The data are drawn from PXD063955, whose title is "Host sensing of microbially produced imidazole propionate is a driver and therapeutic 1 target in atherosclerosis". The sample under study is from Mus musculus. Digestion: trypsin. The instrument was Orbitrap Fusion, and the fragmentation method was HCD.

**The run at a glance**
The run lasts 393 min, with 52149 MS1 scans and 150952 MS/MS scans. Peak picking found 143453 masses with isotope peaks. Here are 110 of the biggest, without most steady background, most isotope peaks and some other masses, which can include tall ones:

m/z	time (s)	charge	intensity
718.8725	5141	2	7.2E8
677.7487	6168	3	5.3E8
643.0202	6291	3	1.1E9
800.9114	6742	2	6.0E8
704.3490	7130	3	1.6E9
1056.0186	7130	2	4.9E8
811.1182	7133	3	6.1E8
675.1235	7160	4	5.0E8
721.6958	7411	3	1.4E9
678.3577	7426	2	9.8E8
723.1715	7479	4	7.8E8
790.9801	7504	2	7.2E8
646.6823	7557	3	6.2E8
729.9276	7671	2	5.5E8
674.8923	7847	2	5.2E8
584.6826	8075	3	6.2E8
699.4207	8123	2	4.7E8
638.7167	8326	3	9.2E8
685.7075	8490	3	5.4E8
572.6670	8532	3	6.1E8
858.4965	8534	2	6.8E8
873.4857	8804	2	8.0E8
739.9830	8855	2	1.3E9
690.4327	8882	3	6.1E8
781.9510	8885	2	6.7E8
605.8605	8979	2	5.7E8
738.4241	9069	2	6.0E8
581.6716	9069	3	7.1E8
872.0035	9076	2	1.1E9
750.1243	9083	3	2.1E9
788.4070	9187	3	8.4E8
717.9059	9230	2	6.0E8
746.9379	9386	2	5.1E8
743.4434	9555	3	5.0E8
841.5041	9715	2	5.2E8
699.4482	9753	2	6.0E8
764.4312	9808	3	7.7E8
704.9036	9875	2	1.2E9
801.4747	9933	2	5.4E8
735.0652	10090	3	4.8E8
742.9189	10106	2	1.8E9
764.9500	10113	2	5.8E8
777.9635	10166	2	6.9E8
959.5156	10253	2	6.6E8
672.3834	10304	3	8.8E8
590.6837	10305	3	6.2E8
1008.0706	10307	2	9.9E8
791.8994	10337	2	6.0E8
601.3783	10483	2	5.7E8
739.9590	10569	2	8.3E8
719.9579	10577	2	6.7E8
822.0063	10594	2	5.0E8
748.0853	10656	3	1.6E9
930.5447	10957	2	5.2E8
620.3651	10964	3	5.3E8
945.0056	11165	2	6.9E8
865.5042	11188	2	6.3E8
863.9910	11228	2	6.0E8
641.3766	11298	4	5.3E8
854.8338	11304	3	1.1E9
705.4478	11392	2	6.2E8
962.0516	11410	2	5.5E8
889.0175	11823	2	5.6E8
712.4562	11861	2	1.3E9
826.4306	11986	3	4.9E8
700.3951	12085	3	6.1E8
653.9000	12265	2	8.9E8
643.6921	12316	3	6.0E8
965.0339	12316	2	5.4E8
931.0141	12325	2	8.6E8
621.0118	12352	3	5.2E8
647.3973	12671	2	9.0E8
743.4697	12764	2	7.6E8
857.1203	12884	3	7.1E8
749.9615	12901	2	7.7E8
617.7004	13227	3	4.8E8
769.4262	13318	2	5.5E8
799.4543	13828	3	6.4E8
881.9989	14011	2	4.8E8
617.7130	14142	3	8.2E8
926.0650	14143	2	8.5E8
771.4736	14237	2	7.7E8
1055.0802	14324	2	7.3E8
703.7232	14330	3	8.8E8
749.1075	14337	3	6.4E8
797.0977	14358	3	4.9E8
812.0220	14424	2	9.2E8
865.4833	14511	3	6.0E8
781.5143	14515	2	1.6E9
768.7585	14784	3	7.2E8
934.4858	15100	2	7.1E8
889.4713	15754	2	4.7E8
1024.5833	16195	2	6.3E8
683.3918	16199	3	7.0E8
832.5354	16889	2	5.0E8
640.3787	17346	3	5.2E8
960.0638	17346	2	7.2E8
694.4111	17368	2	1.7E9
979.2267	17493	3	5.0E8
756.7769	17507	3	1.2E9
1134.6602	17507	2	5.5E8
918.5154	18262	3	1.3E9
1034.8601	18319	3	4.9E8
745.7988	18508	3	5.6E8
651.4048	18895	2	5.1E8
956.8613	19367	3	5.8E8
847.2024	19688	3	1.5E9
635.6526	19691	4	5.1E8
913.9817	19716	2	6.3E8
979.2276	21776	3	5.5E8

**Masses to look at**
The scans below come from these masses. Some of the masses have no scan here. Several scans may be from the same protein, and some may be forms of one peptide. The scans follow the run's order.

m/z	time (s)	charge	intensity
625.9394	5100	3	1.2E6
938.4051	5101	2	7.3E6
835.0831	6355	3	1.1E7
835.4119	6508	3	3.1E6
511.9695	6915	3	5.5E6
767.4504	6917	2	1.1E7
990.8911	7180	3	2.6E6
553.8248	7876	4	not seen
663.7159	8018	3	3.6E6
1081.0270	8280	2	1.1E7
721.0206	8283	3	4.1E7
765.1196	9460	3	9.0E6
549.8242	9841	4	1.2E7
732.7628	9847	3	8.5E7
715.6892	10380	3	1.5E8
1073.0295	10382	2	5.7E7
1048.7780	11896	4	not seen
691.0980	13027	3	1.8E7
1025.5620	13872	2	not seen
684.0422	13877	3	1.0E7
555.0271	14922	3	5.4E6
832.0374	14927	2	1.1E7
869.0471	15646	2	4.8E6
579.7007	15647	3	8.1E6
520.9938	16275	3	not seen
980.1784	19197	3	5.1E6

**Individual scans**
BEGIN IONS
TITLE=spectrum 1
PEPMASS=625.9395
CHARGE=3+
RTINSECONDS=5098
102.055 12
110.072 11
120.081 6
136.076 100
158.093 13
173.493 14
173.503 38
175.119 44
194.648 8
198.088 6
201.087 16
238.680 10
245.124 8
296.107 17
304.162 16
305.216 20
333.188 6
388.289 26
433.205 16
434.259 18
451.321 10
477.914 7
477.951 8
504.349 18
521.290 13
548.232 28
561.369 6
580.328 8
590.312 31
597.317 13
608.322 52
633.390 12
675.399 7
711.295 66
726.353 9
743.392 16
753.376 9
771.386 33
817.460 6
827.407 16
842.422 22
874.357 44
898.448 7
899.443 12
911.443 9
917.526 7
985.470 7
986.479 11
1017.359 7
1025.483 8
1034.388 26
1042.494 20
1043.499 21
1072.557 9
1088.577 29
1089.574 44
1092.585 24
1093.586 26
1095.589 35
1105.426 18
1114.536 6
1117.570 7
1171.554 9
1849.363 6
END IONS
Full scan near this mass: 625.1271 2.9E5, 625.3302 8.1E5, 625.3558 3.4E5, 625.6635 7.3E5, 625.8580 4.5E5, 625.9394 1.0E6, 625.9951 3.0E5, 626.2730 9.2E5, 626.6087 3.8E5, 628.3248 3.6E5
Ranking:
1. (tmtpro)-ESSYAC(cam)YYDEER, 99%
Protein: Legumain (Lgmn, O89017)
Peaks accounted for: Imm-E = 102.06 | Imm-Y = 136.08 | y1-NH3 = 158.09 | y1 = 175.12 | y2 = 304.16 | intact tag = 305.22 | y3 = 433.21 | b1 = 434.26 | b2 = 521.29 | y4 = 548.23 | a3 = 580.33 | b3-H2O = 590.31 | b3 = 608.32 | y5 = 711.30 | a4 = 743.39 | b4-H2O = 753.38 | b4 = 771.39 | b5 = 842.42 | y6 = 874.36 | y7-NH3 = 1017.36 | y7 = 1034.39 | y8 = 1105.43

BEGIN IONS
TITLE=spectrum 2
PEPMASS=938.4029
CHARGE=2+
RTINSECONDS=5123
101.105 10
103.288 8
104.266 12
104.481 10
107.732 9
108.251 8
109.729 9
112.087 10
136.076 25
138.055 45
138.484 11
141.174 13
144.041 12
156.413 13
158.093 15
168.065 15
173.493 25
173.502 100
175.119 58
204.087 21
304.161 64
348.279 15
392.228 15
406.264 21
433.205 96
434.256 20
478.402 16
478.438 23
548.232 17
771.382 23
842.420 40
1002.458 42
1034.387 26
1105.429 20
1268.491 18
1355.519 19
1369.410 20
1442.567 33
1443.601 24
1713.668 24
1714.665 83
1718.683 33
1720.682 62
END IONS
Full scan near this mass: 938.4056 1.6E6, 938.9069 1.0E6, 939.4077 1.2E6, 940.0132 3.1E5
The same neutral mass as scan 1, in a different charge state and at about the same time. Recurring here: scan 1's b4, b5, y1, y2, y3, y4, y7 and y8.
Ranking:
1. (tmtpro)-ESSYAC(cam)YYDEER, 99%
Protein: Legumain (Lgmn, O89017)
Peaks accounted for: Imm-R-NH3 = 112.09 | Imm-Y = 136.08 | y1-NH3 = 158.09 | y1 = 175.12 | y2 = 304.16 | a1 = 406.26 | y3 = 433.21 | b1 = 434.26 | y4 = 548.23 | b4 = 771.38 | b5 = 842.42 | b6 = 1002.46 | y7 = 1034.39 | y8 = 1105.43 | y9 = 1268.49 | y10 = 1355.52 | y11 = 1442.57 | b9 = 1443.60

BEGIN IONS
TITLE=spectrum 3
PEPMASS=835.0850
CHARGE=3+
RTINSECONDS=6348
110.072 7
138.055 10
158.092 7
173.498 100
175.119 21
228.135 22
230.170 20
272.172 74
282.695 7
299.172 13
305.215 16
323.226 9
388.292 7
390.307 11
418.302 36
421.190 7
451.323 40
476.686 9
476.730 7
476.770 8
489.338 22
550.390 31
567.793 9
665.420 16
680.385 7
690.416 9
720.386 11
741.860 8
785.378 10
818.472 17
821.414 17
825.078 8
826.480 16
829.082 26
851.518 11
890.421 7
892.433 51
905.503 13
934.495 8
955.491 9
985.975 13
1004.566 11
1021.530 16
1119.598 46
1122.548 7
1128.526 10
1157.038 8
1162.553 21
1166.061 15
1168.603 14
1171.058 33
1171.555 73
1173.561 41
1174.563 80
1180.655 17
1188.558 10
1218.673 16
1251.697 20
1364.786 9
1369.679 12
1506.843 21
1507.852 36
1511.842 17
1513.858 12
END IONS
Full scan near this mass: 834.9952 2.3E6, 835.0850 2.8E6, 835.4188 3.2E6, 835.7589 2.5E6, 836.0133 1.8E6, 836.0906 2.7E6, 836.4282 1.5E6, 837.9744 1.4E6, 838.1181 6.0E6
Ranking:
1. (tmtpro)-GVSGDREENSFSLNSSISSAR, 90%
Protein: Microtubule-associated protein 2 (Map2, P20357)
Peaks accounted for: y1-NH3 = 158.09 | y1 = 175.12 | intact tag = 305.22 | b8²⁺ = 567.79 | b5 = 720.39 | b11²⁺ = 741.86 | b12²⁺ = 785.38 | y8 = 821.41 | precursor-H2O³⁺ = 829.08 | b14-NH3²⁺ = 890.42 | y16²⁺ = 892.43 | y9 = 934.50 | b16²⁺ = 985.98 | y10 = 1021.53 | y11 = 1168.60 | y13 = 1369.68
Another precursor seems to contribute: (tmtpro)-IASNQSVDVK(tmtpro) [z=2] - y1 = 451.32 | b2 = 489.34 | y2 = 550.39 | y3 = 665.42 | b4 = 690.42 | b5 = 818.47 | y5 = 851.52 | b6 = 905.50 | b7 = 1004.57 | b8 = 1119.60 | y8 = 1180.66 | b9 = 1218.67 | y9 = 1251.70

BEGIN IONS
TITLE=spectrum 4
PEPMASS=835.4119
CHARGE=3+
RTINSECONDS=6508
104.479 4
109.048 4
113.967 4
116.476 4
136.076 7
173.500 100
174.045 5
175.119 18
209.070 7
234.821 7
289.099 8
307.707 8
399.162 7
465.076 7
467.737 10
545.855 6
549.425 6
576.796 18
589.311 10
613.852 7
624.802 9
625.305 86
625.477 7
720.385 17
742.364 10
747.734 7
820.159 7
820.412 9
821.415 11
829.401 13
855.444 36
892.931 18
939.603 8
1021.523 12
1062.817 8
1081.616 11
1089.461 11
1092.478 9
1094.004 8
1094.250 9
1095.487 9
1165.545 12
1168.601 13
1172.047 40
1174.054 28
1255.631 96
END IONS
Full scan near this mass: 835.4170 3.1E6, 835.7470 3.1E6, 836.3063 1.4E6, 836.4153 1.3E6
Compared with scan 3, the neutral mass is about 0.98 Da heavier. Shared peaks include scan 3's b5, y1, y8, y10 and y11. Moved by the same mass, divided by the ion's charge: scan 3's b11²⁺ to 742.36, y16²⁺ to 892.93.
Ranking:
1. (tmtpro)-GVSGDREEN(deam)SFSLNSSISSAR, 90%
Protein: Microtubule-associated protein 2 (Map2, P20357)
Peaks accounted for: y1 = 175.12 | b9²⁺ = 625.31 | b5 = 720.39 | b11²⁺ = 742.36 | y8 = 821.42 | precursor-H2O³⁺ = 829.40 | y16²⁺ = 892.93 | y10 = 1021.52 | b20²⁺ = 1165.55 | y11 = 1168.60 | y12 = 1255.63

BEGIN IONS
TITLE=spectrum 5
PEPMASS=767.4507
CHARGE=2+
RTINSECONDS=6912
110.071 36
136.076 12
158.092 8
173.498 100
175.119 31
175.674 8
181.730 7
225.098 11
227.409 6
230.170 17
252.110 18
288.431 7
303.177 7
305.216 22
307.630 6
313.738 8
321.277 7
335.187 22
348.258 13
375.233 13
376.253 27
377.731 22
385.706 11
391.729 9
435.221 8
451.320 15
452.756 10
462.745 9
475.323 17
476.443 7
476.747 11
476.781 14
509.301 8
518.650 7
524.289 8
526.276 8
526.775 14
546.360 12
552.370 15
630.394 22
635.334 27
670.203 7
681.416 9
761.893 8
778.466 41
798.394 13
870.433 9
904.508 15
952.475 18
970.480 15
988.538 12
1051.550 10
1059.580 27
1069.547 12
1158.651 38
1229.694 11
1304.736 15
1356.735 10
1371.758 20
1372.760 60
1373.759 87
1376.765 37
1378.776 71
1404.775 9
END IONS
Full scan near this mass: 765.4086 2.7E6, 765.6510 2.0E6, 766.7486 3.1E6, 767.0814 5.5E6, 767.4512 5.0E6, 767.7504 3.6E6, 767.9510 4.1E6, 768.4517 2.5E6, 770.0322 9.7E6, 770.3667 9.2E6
Ranking:
1. (tmtpro)-AVATQELTLQR, 99%
Protein: Activator of 90 kDa heat shock protein ATPase homolog 2 (Ahsa2, Q8N9S3)
Peaks accounted for: y1-NH3 = 158.09 | y1 = 175.12 | y2 = 303.18 | intact tag = 305.22 | a1 = 348.26 | b1 = 376.25 | b2 = 475.32 | b3 = 546.36 | y5 = 630.39 | b6 = 904.51 | y8 = 988.54 | y9 = 1059.58 | y10 = 1158.65

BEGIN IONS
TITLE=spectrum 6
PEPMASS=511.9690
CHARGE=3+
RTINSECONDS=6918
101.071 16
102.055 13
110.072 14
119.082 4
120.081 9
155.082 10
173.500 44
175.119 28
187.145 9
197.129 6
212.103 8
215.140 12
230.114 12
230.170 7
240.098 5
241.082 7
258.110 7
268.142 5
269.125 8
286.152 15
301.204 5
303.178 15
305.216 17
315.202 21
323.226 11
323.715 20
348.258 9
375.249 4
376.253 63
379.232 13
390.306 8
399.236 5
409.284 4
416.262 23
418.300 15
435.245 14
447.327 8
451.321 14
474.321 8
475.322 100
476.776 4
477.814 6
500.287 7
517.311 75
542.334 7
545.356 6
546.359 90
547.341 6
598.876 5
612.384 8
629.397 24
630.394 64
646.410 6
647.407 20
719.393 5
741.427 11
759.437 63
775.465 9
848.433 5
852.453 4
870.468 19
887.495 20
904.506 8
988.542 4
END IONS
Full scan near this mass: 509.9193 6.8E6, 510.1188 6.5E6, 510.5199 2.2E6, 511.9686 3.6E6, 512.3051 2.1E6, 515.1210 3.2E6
Same neutral mass as scan 5, in a different charge state and at about the same time. Recurring here: scan 5's b1, b2, b3, b6, y1, y2, y5 and y8.
Ranking:
1. (tmtpro)-AVATQELTLQR, 99%
Protein: Activator of 90 kDa heat shock protein ATPase homolog 2 (Ahsa2, Q8N9S3)
Peaks accounted for: Imm-Q = 101.07 | Imm-E = 102.06 | y1 = 175.12 | internal-LT-CO = 187.15 | internal-LT-H2O = 197.13 | internal-TQ-H2O = 212.10 | internal-LT = 215.14 | internal-TQ = 230.11 | internal-QE-H2O = 240.10 | internal-QE = 258.11 | y2-NH3 = 286.15 | y2 = 303.18 | intact tag = 305.22 | a1 = 348.26 | b1 = 376.25 | y3-NH3 = 399.24 | y3 = 416.26 | y7-H2O²⁺ = 435.25 | a2 = 447.33 | b2 = 475.32 | y4-NH3 = 500.29 | y4 = 517.31 | b3 = 546.36 | y5-H2O = 612.38 | b4-H2O = 629.40 | y5 = 630.39 | b4 = 647.41 | y6-H2O = 741.43 | y6 = 759.44 | b5 = 775.47 | y7-NH3 = 870.47 | y7 = 887.50 | b6 = 904.51 | y8 = 988.54

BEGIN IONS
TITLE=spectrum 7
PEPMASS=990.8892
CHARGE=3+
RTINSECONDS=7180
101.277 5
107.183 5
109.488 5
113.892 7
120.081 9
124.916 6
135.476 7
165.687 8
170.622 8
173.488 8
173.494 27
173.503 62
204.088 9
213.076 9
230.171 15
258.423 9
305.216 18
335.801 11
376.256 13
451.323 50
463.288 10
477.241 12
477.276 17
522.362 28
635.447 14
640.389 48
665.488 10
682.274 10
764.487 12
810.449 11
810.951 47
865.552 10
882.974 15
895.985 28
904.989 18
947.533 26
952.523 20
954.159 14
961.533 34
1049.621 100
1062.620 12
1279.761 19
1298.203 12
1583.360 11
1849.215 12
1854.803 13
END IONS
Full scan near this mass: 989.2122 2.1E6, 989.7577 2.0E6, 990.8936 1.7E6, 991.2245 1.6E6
Ranking:
1. (tmtpro)-ASQQQK(tmtpro)PEDSTIPSTELAK(tmtpro), 99%
Protein: 26S proteasome non-ATPase regulatory subunit 8 (Psmd8, Q9CX56)
Peaks accounted for: intact tag = 305.22 | b1 = 376.26 | y1 = 451.32 | b2 = 463.29 | y2 = 522.36 | y3 = 635.45 | b6²⁺ = 640.39 | y4 = 764.49 | b9²⁺ = 810.95 | b11-H2O²⁺ = 895.99 | b11²⁺ = 904.99 | b12-H2O²⁺ = 952.52 | b12²⁺ = 961.53 | y7 = 1049.62 | y14²⁺ = 1062.62 | b6 = 1279.76 | y18²⁺ = 1298.20

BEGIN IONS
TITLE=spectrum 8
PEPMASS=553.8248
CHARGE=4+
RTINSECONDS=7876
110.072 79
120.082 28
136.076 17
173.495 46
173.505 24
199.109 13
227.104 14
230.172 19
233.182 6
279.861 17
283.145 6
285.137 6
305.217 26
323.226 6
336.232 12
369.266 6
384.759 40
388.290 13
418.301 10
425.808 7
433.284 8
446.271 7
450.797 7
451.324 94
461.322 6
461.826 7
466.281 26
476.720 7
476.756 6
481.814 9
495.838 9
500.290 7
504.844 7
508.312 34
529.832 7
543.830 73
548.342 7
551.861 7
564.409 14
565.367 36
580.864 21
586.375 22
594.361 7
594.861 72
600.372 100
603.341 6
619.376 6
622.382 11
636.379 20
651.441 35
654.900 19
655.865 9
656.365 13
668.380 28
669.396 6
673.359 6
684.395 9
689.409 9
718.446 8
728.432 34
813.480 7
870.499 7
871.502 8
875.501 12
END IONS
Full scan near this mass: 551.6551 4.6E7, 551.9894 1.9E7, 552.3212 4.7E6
Ranking:
1. (tmtpro)-LPRPPPPEM(ox)PESLK(tmtpro), 99%
Protein: Solute carrier family 25 member 3 (Slc25a3, Q8VEM8)
Peaks accounted for: intact tag = 305.22 | b3²⁺ = 336.23 | b4²⁺ = 384.76 | b1 = 418.30 | b5²⁺ = 433.28 | y1 = 451.32 | b6²⁺ = 481.81 | y2 = 564.41 | b8²⁺ = 594.86 | y3 = 651.44 | b9²⁺ = 668.38

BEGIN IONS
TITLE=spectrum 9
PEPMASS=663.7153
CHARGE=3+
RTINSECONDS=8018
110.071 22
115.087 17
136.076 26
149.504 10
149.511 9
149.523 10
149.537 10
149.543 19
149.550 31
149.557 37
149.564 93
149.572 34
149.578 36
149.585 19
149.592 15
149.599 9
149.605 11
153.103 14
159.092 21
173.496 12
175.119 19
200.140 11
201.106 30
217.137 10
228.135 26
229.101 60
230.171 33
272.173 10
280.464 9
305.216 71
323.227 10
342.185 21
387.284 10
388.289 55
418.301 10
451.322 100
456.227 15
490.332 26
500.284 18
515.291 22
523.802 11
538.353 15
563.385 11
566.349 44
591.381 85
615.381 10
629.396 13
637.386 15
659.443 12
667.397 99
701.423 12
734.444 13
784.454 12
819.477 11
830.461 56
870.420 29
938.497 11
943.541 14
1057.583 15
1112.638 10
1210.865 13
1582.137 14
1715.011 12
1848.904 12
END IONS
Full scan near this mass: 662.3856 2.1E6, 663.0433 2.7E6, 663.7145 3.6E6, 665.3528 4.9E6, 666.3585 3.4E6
Ranking:
1. TGK(tmtpro)PMINLYTDK(tmtpro), 99%
Protein: TAF15 RNA polymerase II, TATA box binding protein (TBP)-associated factor (Taf15, Q8BQ46)
Peaks accounted for: Imm-Y = 136.08 | intact tag = 305.22 | internal-PMI = 342.19 | y1 = 451.32 | internal-PMIN = 456.23 | b7-NH3²⁺ = 515.29 | b7²⁺ = 523.80 | a3 = 563.39 | y2 = 566.35 | b3 = 591.38 | y3 = 667.40 | b5 = 819.48 | y4 = 830.46 | y5 = 943.54 | y6 = 1057.58

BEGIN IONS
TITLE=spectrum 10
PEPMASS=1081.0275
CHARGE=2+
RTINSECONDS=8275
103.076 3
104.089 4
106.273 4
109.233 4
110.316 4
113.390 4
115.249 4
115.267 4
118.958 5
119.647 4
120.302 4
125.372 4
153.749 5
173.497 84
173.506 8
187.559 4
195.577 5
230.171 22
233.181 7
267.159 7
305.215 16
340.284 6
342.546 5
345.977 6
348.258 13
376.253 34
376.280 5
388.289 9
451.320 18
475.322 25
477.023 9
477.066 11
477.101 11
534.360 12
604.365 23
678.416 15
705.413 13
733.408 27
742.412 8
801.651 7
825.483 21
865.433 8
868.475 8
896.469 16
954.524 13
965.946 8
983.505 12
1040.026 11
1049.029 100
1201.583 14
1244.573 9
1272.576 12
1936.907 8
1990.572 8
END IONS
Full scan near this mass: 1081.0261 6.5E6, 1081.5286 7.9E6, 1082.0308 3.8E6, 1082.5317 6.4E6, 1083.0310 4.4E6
Ranking:
1. (tmtpro)-AVEEYSC(cam)EFGSM(ox)K(tmtpro), 99%
Protein: Solute carrier family 25 member 3 (Slc25a3, Q8VEM8)
Peaks accounted for: intact tag = 305.22 | a1 = 348.26 | b1 = 376.25 | y1 = 451.32 | b2 = 475.32 | y2-CH4SO = 534.36 | b3 = 604.37 | y4-CH4SO = 678.42 | a4 = 705.41 | b4 = 733.41 | y4 = 742.41 | y5-CH4SO = 825.48 | a5 = 868.48 | b5 = 896.47 | y6-CH4SO = 954.52 | b6 = 983.51 | precursor-CH4SO²⁺ = 1049.03 | y8-CH4SO = 1201.58 | b8 = 1272.58

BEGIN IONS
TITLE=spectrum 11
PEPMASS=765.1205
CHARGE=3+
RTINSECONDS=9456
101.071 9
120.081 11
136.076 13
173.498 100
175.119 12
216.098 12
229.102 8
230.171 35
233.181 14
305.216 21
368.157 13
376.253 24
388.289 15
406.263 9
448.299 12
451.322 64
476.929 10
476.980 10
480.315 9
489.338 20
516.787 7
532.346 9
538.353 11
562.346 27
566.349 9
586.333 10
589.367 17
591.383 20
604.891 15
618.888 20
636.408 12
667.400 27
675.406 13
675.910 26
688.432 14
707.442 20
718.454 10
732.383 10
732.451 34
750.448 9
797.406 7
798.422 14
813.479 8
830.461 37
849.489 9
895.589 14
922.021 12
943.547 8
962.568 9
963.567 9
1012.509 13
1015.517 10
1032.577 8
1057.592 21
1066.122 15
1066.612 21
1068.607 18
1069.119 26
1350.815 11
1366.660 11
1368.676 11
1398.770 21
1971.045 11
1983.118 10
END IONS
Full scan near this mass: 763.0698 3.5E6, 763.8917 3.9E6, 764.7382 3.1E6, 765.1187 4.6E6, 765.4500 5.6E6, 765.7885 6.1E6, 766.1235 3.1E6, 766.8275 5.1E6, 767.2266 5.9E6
Relative to scan 9, the neutral mass is about 304.22 Da heavier. The peaks in common include scan 9's y1, y2, y3, y4, y5 and y6. Shifted by that mass, divided by the ion's charge: that scan's b3 to 895.59, b7²⁺ to 675.91.
Ranking:
1. (tmtpro)-TGK(tmtpro)PMINLYTDK(tmtpro), 99%
Protein: TAF15 RNA polymerase II, TATA box binding protein (TBP)-associated factor (Taf15, Q8BQ46)
Peaks accounted for: Imm-Y = 136.08 | intact tag = 305.22 | b1 = 406.26 | b3²⁺ = 448.30 | y1 = 451.32 | b5²⁺ = 562.35 | y2 = 566.35 | b6²⁺ = 618.89 | y3 = 667.40 | b7²⁺ = 675.91 | internal-PMINLY = 732.38 | b8²⁺ = 732.45 | y4 = 830.46 | b3 = 895.59 | b11²⁺ = 922.02 | y5 = 943.55 | y6 = 1057.59 | b7 = 1350.82 | y9 = 1398.77

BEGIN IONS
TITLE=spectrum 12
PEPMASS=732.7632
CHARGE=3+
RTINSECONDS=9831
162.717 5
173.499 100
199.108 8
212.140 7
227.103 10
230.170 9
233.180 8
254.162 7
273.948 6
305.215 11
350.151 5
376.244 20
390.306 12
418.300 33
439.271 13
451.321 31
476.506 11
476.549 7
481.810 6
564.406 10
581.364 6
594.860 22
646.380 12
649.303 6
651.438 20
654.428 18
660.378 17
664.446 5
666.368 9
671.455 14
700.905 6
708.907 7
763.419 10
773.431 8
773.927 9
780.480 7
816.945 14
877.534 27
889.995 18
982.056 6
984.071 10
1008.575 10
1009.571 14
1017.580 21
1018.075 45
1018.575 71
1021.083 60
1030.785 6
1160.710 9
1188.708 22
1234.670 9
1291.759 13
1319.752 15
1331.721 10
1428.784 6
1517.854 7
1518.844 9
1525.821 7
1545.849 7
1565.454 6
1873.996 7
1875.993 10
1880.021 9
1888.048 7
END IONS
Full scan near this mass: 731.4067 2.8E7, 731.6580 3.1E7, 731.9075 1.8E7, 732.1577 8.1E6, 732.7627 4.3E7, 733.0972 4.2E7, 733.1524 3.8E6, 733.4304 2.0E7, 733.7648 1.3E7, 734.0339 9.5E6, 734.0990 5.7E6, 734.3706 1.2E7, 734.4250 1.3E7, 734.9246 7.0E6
Against scan 8, this peptide measures about 16.00 Da lighter. Recurring here: scan 8's b1, b6²⁺, b8²⁺, y1, y2 and y3. Moved by the same mass, divided by the ion's charge: that scan's b9²⁺ to 660.38.
Ranking:
1. (tmtpro)-LPRPPPPEMPESLK(tmtpro), 99%
Protein: Solute carrier family 25 member 3 (Slc25a3, Q8VEM8)
Peaks accounted for: internal-PE-CO = 199.11 | internal-PE = 227.10 | internal-PR = 254.16 | intact tag = 305.22 | b4-NH3²⁺ = 376.24 | a1 = 390.31 | b1 = 418.30 | y5²⁺ = 439.27 | y1 = 451.32 | b6²⁺ = 481.81 | y2 = 564.41 | b8²⁺ = 594.86 | internal-PPPPEM = 649.30 | y3 = 651.44 | b3-NH3 = 654.43 | b9²⁺ = 660.38 | y9²⁺ = 666.37 | b3 = 671.46 | b10²⁺ = 708.91 | y11²⁺ = 763.42 | b11²⁺ = 773.43 | b11²⁺ isotope = 773.93 | y4 = 780.48 | b12²⁺ = 816.95 | y5 = 877.53 | y13²⁺ = 890.00 | y6 = 1008.58 | a8 = 1160.71 | b8 = 1188.71 | y8 = 1234.67 | a9 = 1291.76 | b9 = 1319.75 | y9 = 1331.72 | y10 = 1428.78 | a11 = 1517.85 | y11 = 1525.82 | b11 = 1545.85

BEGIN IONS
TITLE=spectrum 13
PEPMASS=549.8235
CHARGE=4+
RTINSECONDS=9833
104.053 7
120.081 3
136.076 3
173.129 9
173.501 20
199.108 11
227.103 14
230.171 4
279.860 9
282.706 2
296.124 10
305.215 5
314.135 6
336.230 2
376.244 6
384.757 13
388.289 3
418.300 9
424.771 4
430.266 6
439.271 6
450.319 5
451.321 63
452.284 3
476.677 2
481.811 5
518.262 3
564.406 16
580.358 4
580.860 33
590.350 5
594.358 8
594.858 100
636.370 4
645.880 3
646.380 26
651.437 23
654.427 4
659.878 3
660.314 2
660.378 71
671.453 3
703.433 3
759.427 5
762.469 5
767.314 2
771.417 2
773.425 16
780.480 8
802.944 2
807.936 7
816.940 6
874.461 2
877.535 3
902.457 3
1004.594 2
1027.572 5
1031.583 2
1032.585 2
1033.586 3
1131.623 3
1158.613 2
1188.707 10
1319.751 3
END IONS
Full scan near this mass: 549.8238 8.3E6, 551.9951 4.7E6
The same neutral mass as scan 12, at another charge and at about the same time. Shared peaks include scan 12's b11²⁺, b12²⁺, y1, y2, y3, y4, y5 and y5²⁺.
Ranking:
1. (tmtpro)-LPRPPPPEMPESLK(tmtpro), 99%
Protein: Solute carrier family 25 member 3 (Slc25a3, Q8VEM8)
Peaks accounted for: Imm-M = 104.05 | internal-PE-CO = 199.11 | internal-PE = 227.10 | y2²⁺ = 282.71 | internal-PES-H2O = 296.12 | intact tag = 305.22 | internal-PES = 314.14 | b3²⁺ = 336.23 | b4-NH3²⁺ = 376.24 | b4²⁺ = 384.76 | b1 = 418.30 | b5-NH3²⁺ = 424.77 | y5-H2O²⁺ = 430.27 | y5²⁺ = 439.27 | y1 = 451.32 | b6²⁺ = 481.81 | internal-PPPPE = 518.26 | y2 = 564.41 | b8²⁺ = 594.86 | y3 = 651.44 | b3-NH3 = 654.43 | b9²⁺ = 660.38 | b3 = 671.45 | y4-H2O = 762.47 | b11²⁺ = 773.43 | y4 = 780.48 | b12-H2O²⁺ = 807.94 | b12²⁺ = 816.94 | y5 = 877.54 | b8 = 1188.71 | b9 = 1319.75

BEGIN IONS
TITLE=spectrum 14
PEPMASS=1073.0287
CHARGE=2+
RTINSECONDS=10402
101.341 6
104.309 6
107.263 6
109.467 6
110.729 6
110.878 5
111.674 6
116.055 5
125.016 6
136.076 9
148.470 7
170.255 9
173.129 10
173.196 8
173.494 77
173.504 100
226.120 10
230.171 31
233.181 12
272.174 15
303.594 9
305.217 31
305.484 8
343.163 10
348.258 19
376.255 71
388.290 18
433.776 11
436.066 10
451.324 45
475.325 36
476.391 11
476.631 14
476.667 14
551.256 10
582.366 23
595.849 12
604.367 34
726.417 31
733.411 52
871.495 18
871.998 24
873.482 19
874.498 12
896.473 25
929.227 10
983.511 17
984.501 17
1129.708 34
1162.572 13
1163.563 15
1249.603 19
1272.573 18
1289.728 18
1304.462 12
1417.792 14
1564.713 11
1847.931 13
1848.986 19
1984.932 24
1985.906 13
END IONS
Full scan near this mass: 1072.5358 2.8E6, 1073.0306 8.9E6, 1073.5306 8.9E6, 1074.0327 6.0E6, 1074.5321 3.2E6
Compared with scan 10, the neutral mass is about 16.00 Da lighter. The peaks in common include scan 10's b1, b2, b3, b4, b5, b6, b8 and y1. Shifted by that mass: that scan's y4 to 726.42.
Ranking:
1. (tmtpro)-AVEEYSC(cam)EFGSMK(tmtpro), 99%
Protein: Solute carrier family 25 member 3 (Slc25a3, Q8VEM8)
Peaks accounted for: Imm-Y = 136.08 | intact tag = 305.22 | a1 = 348.26 | b1 = 376.26 | y1 = 451.32 | b2 = 475.33 | y2 = 582.37 | b3 = 604.37 | y4 = 726.42 | b4 = 733.41 | y5 = 873.48 | b5 = 896.47 | b6 = 983.51 | y7 = 1162.57 | y8 = 1249.60 | b8 = 1272.57

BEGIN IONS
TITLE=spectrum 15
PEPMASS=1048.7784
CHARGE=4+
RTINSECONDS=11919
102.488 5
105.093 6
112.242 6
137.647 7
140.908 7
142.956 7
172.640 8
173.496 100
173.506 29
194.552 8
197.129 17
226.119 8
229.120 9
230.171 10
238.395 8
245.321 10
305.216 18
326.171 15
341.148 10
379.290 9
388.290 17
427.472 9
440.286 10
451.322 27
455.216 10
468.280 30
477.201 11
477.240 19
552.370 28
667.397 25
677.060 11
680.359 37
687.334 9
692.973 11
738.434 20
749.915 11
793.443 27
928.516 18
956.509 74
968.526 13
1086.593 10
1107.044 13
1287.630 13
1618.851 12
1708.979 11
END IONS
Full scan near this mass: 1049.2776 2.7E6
Ranking:
1. (tmtpro)-YPDLYPQDEEEEEEAK(tmtpro)PVEPVEETADTK(tmtpro), 90%
Protein: Mitochondrial intermembrane space import and assembly protein 40 (Chchd4, Q8VEA4)
Peaks accounted for: internal-PV = 197.13 | internal-PQ = 226.12 | internal-DL = 229.12 | intact tag = 305.22 | internal-PDL = 326.17 | internal-PQD = 341.15 | a1 = 440.29 | y1 = 451.32 | internal-EPVE = 455.22 | b1 = 468.28 | y2 = 552.37 | y3 = 667.40 | b3 = 680.36 | y4 = 738.43 | b4 = 793.44 | a5 = 928.52 | b5 = 956.51 | y6 = 968.53 | b16²⁺ = 1287.63 | y12 = 1618.85

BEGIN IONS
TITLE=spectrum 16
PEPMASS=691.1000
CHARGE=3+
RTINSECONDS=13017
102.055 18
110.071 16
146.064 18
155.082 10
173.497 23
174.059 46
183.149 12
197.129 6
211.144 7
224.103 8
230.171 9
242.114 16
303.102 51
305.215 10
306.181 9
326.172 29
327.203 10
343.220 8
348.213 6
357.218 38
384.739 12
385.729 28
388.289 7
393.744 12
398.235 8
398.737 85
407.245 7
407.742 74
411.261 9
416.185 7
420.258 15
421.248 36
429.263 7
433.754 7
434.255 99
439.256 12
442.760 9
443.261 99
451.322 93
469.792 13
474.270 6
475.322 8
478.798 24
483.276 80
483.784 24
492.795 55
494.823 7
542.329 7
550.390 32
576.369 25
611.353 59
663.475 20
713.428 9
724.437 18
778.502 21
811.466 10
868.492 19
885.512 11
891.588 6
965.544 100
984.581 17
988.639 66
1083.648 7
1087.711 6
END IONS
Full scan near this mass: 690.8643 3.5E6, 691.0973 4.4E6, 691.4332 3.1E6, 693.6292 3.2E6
Ranking:
1. (tmtpro)-GLTHTAVVPLDLVK(tmtpro), 99%
Protein: Solute carrier family 25 member 3 (Slc25a3, Q8VEM8)
Peaks accounted for: Imm-H = 110.07 | internal-PL-CO = 183.15 | internal-VP = 197.13 | internal-PL = 211.14 | intact tag = 305.22 | internal-PLD = 326.17 | b4-H2O²⁺ = 348.21 | b4²⁺ = 357.22 | b5-H2O²⁺ = 398.74 | b5²⁺ = 407.74 | b6-H2O²⁺ = 434.26 | internal-PLDL = 439.26 | b6²⁺ = 443.26 | y1 = 451.32 | b2 = 475.32 | b7²⁺ = 492.80 | y6²⁺ = 494.82 | b8²⁺ = 542.33 | y2 = 550.39 | b3 = 576.37 | y3 = 663.48 | b4 = 713.43 | y4 = 778.50 | b6 = 885.51 | y5 = 891.59 | b7 = 984.58 | y6 = 988.64 | b8 = 1083.65 | y7 = 1087.71

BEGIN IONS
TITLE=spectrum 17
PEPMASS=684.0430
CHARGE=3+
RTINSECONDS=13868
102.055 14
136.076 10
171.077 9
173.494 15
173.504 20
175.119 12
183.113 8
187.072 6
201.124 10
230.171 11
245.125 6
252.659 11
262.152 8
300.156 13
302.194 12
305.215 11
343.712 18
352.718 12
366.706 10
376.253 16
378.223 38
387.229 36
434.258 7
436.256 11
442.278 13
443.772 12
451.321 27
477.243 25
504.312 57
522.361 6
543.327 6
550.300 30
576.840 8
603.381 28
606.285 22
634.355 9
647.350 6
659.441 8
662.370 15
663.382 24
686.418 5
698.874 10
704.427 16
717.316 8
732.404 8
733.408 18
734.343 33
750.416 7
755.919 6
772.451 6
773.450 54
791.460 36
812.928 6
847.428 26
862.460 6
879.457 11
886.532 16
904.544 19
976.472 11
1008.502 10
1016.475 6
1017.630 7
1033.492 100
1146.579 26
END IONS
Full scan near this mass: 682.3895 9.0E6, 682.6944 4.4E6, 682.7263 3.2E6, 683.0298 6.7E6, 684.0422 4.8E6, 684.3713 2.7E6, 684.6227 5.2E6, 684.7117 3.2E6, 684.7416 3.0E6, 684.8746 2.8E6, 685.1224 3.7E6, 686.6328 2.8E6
Ranking:
1. (tmtpro)-AQVTSLLGELQESQSR, 99%
Protein: NF-kappa-B essential modulator (Ikbkg, O88522)
Peaks accounted for: Imm-E = 102.06 | y1 = 175.12 | internal-VT-H2O = 183.11 | internal-GE = 187.07 | internal-VT = 201.12 | y2-NH3 = 245.13 | y2 = 262.15 | internal-LGE = 300.16 | intact tag = 305.22 | b1 = 376.25 | y4 = 477.24 | b2 = 504.31 | b3 = 603.38 | y5 = 606.29 | b4-H2O = 686.42 | b4 = 704.43 | y6-NH3 = 717.32 | y6 = 734.34 | b5-H2O = 773.45 | b5 = 791.46 | y7 = 847.43 | b6-H2O = 886.53 | b6 = 904.54 | y8 = 976.47 | y9-NH3 = 1016.48 | b7 = 1017.63 | y9 = 1033.49 | y10 = 1146.58

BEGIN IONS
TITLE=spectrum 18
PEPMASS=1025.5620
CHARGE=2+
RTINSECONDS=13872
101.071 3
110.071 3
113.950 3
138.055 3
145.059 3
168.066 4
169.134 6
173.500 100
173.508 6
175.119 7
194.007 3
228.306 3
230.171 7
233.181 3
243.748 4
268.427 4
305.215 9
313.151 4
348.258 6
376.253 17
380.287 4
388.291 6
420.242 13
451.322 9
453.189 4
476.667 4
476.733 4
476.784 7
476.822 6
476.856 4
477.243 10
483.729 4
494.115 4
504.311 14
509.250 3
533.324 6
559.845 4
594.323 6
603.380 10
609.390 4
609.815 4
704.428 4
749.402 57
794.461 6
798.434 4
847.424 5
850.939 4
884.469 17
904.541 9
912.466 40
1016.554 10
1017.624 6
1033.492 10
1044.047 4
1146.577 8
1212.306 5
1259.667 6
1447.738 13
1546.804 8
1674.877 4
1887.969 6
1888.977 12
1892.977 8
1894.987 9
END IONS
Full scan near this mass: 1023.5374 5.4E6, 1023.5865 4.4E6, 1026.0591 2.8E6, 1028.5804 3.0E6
The same neutral mass as scan 17, in a different charge state and at about the same time. Recurring here: scan 17's b4, b6, b7, y1, y4, y7, y9 and y10.
Ranking:
1. (tmtpro)-AQVTSLLGELQESQSR, 99%
Protein: NF-kappa-B essential modulator (Ikbkg, O88522)
Peaks accounted for: Imm-Q = 101.07 | y1 = 175.12 | intact tag = 305.22 | a1 = 348.26 | b1 = 376.25 | y4 = 477.24 | b2 = 504.31 | b3 = 603.38 | b4 = 704.43 | y7 = 847.42 | b6 = 904.54 | precursor-H2O²⁺ = 1016.55 | b7 = 1017.62 | y9 = 1033.49 | y10 = 1146.58 | y11 = 1259.67 | y13 = 1447.74 | y14 = 1546.80 | y15 = 1674.88

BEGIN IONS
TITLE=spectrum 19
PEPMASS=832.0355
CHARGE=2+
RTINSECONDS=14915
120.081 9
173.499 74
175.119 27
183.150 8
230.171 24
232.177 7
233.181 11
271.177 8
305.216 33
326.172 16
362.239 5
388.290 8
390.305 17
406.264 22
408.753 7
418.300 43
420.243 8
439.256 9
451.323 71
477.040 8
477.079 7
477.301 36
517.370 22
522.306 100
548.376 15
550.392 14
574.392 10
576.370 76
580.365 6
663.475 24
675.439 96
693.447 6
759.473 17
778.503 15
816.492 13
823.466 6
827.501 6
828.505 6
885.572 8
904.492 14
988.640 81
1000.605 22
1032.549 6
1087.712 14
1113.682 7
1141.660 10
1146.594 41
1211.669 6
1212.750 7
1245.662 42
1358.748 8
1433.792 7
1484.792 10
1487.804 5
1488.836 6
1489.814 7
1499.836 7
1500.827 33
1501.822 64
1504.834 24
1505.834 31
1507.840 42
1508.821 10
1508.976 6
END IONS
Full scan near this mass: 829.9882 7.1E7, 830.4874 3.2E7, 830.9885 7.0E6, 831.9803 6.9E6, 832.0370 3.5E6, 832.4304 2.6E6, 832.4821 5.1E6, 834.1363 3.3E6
Relative to scan 16, the neutral mass is about 408.22 Da lighter. Shared peaks include scan 16's y1, y2, y3, y4, y6 and y7. Shifted by that mass: that scan's b6 to 477.30 (b2 here), b7 to 576.37 (b3 here), b8 to 675.44 (b4 here).
Ranking:
1. (tmtpro)-TAVVPLDLVK(tmtpro), 99%
Protein: Solute carrier family 25 member 3 (Slc25a3, Q8VEM8)
Peaks accounted for: intact tag = 305.22 | internal-PLD = 326.17 | b1 = 406.26 | internal-PLDL = 439.26 | y1 = 451.32 | b2 = 477.30 | a3 = 548.38 | y2 = 550.39 | b3 = 576.37 | y3 = 663.48 | b4 = 675.44 | y4 = 778.50 | b6 = 885.57 | y6 = 988.64 | b7 = 1000.61 | y7 = 1087.71 | b8 = 1113.68 | b9 = 1212.75

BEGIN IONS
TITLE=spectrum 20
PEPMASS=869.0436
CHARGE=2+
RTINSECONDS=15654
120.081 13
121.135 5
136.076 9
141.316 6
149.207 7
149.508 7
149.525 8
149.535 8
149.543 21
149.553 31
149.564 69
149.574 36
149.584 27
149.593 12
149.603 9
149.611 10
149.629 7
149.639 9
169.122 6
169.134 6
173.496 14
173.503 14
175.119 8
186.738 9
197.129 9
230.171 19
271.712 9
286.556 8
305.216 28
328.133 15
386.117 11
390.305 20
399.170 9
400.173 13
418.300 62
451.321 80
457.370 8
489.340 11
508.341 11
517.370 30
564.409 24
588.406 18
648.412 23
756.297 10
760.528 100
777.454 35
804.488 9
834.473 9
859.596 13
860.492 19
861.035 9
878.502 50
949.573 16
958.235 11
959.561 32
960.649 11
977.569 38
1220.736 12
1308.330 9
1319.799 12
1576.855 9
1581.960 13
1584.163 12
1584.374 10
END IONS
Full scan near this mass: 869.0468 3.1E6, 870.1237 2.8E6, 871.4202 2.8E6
Ranking:
1. (tmtpro)-IVMETVPVLK(tmtpro), 99%
Protein: NF-kappa-B essential modulator (Ikbkg, O88522)
Peaks accounted for: internal-VP-CO = 169.13 | internal-VP = 197.13 | intact tag = 305.22 | a1 = 390.31 | b1 = 418.30 | y1 = 451.32 | b2 = 517.37 | y2 = 564.41 | b3 = 648.41 | y4 = 760.53 | b4 = 777.45 | y5 = 859.60 | b5-H2O = 860.49 | b5 = 878.50 | a6 = 949.57 | b6-H2O = 959.56 | y6 = 960.65 | b6 = 977.57 | y8 = 1220.74 | y9 = 1319.80

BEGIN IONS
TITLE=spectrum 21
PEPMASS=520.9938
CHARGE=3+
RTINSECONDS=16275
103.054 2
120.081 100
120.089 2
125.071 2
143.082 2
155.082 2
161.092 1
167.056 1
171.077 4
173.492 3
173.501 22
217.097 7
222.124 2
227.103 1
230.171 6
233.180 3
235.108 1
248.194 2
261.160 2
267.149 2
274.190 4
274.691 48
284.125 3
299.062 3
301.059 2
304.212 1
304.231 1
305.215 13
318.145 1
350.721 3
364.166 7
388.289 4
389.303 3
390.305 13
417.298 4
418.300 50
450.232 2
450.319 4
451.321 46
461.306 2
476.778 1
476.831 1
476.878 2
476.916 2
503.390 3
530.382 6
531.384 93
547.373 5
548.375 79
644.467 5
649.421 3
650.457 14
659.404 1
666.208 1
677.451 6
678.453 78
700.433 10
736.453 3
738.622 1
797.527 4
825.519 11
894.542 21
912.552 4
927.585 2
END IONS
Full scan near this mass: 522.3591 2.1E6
Ranking:
1. (tmtpro)-ILFFSTPK(tmtpro), 99%
Protein: 26S proteasome non-ATPase regulatory subunit 8 (Psmd8, Q9CX56)
Peaks accounted for: Imm-F = 120.08 | internal-FS-H2O = 217.10 | internal-FS = 235.11 | internal-LF = 261.16 | y2²⁺ = 274.69 | intact tag = 305.22 | a1 = 390.31 | b1 = 418.30 | y1 = 451.32 | a2 = 503.39 | b2 = 531.38 | y2 = 548.38 | y3 = 649.42 | a3 = 650.46 | b3 = 678.45 | y4 = 736.45 | a4 = 797.53 | b4 = 825.52 | b5-H2O = 894.54 | b5 = 912.55

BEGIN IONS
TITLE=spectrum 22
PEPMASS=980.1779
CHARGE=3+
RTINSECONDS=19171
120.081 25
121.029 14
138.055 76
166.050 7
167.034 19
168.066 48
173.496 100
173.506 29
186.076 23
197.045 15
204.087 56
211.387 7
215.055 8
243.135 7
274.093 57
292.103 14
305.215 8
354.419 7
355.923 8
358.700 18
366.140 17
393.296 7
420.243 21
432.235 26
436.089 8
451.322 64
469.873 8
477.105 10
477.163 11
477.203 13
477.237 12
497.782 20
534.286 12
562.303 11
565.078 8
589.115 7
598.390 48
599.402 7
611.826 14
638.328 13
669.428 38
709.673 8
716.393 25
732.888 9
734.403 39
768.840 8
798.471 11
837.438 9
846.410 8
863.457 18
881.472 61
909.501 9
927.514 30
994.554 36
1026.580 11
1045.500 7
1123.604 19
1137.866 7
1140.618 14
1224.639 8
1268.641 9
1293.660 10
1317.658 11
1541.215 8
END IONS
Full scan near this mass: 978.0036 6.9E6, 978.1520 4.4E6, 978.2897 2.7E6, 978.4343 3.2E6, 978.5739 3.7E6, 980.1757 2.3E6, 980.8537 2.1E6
Ranking:
1. (tmtpro)-N(deam)NLSFIETSALDSTNVEEAFK(tmtpro), 95%
Protein: Ras-related protein Rab-11B (Rab11b, P46638)
Peaks accounted for: Imm-F = 120.08 | intact tag = 305.22 | b1 = 420.24 | y1 = 451.32 | internal-EEAF = 477.20 | internal-SFIE = 477.24 | b2 = 534.29 | y7-NH3²⁺ = 562.30 | y2 = 598.39 | y3 = 669.43 | b4-H2O = 716.39 | b4 = 734.40 | y4 = 798.47 | b5-H2O = 863.46 | b5 = 881.47 | y5-H2O = 909.50 | y5 = 927.51 | b6 = 994.55 | y6 = 1026.58 | b7 = 1123.60 | y7 = 1140.62 | b8 = 1224.64 | b9-H2O = 1293.66

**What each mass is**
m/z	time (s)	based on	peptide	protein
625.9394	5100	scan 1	(tmtpro)-ESSYAC(cam)YYDEER	Lgmn
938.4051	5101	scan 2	(tmtpro)-ESSYAC(cam)YYDEER	Lgmn
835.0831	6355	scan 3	(tmtpro)-GVSGDREENSFSLNSSISSAR	Map2
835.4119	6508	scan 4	(tmtpro)-GVSGDREEN(deam)SFSLNSSISSAR	Map2
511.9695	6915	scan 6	(tmtpro)-AVATQELTLQR	Ahsa2
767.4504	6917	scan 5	(tmtpro)-AVATQELTLQR	Ahsa2
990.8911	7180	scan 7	(tmtpro)-ASQQQK(tmtpro)PEDSTIPSTELAK(tmtpro)	Psmd8
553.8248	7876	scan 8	(tmtpro)-LPRPPPPEM(ox)PESLK(tmtpro)	Slc25a3
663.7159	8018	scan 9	TGK(tmtpro)PMINLYTDK(tmtpro)	Taf15
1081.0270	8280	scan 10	(tmtpro)-AVEEYSC(cam)EFGSM(ox)K(tmtpro)	Slc25a3
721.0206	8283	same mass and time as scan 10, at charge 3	(tmtpro)-AVEEYSC(cam)EFGSM(ox)K(tmtpro)	Slc25a3
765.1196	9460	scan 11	(tmtpro)-TGK(tmtpro)PMINLYTDK(tmtpro)	Taf15
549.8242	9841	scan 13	(tmtpro)-LPRPPPPEMPESLK(tmtpro)	Slc25a3
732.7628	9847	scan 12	(tmtpro)-LPRPPPPEMPESLK(tmtpro)	Slc25a3
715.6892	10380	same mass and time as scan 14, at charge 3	(tmtpro)-AVEEYSC(cam)EFGSMK(tmtpro)	Slc25a3
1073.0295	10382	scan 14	(tmtpro)-AVEEYSC(cam)EFGSMK(tmtpro)	Slc25a3
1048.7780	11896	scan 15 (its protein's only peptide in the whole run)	(tmtpro)-YPDLYPQDEEEEEEAK(tmtpro)PVEPVEETADTK(tmtpro)	Chchd4 (rests on one peptide)
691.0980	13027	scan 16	(tmtpro)-GLTHTAVVPLDLVK(tmtpro)	Slc25a3
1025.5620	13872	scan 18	(tmtpro)-AQVTSLLGELQESQSR	Ikbkg
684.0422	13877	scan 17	(tmtpro)-AQVTSLLGELQESQSR	Ikbkg
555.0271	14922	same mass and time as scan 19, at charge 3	(tmtpro)-TAVVPLDLVK(tmtpro)	Slc25a3
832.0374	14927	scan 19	(tmtpro)-TAVVPLDLVK(tmtpro)	Slc25a3
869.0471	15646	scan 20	(tmtpro)-IVMETVPVLK(tmtpro)	Ikbkg
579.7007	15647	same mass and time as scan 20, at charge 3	(tmtpro)-IVMETVPVLK(tmtpro)	Ikbkg
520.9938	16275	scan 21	(tmtpro)-ILFFSTPK(tmtpro)	Psmd8
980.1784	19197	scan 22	(tmtpro)-N(deam)NLSFIETSALDSTNVEEAFK(tmtpro)	Rab11b

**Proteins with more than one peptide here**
- Scans 7 and 21: 2 peptides of 26S proteasome non-ATPase regulatory subunit 8 (Psmd8, Q9CX56). These scans cover residues 293-300 and 322-340 of its 353 residues.
- Scans 8, 10, 12, 13, 14, 16 and 19: 4 peptides of Solute carrier family 25 member 3 (Slc25a3, Q8VEM8). These scans cover residues 46-58, 72-85 and 337-350 of its 357 residues.
- Scans 17, 18 and 20: 2 peptides of NF-kappa-B essential modulator (Ikbkg, O88522). These scans cover residues 144-159 and 286-295 of its 412 residues.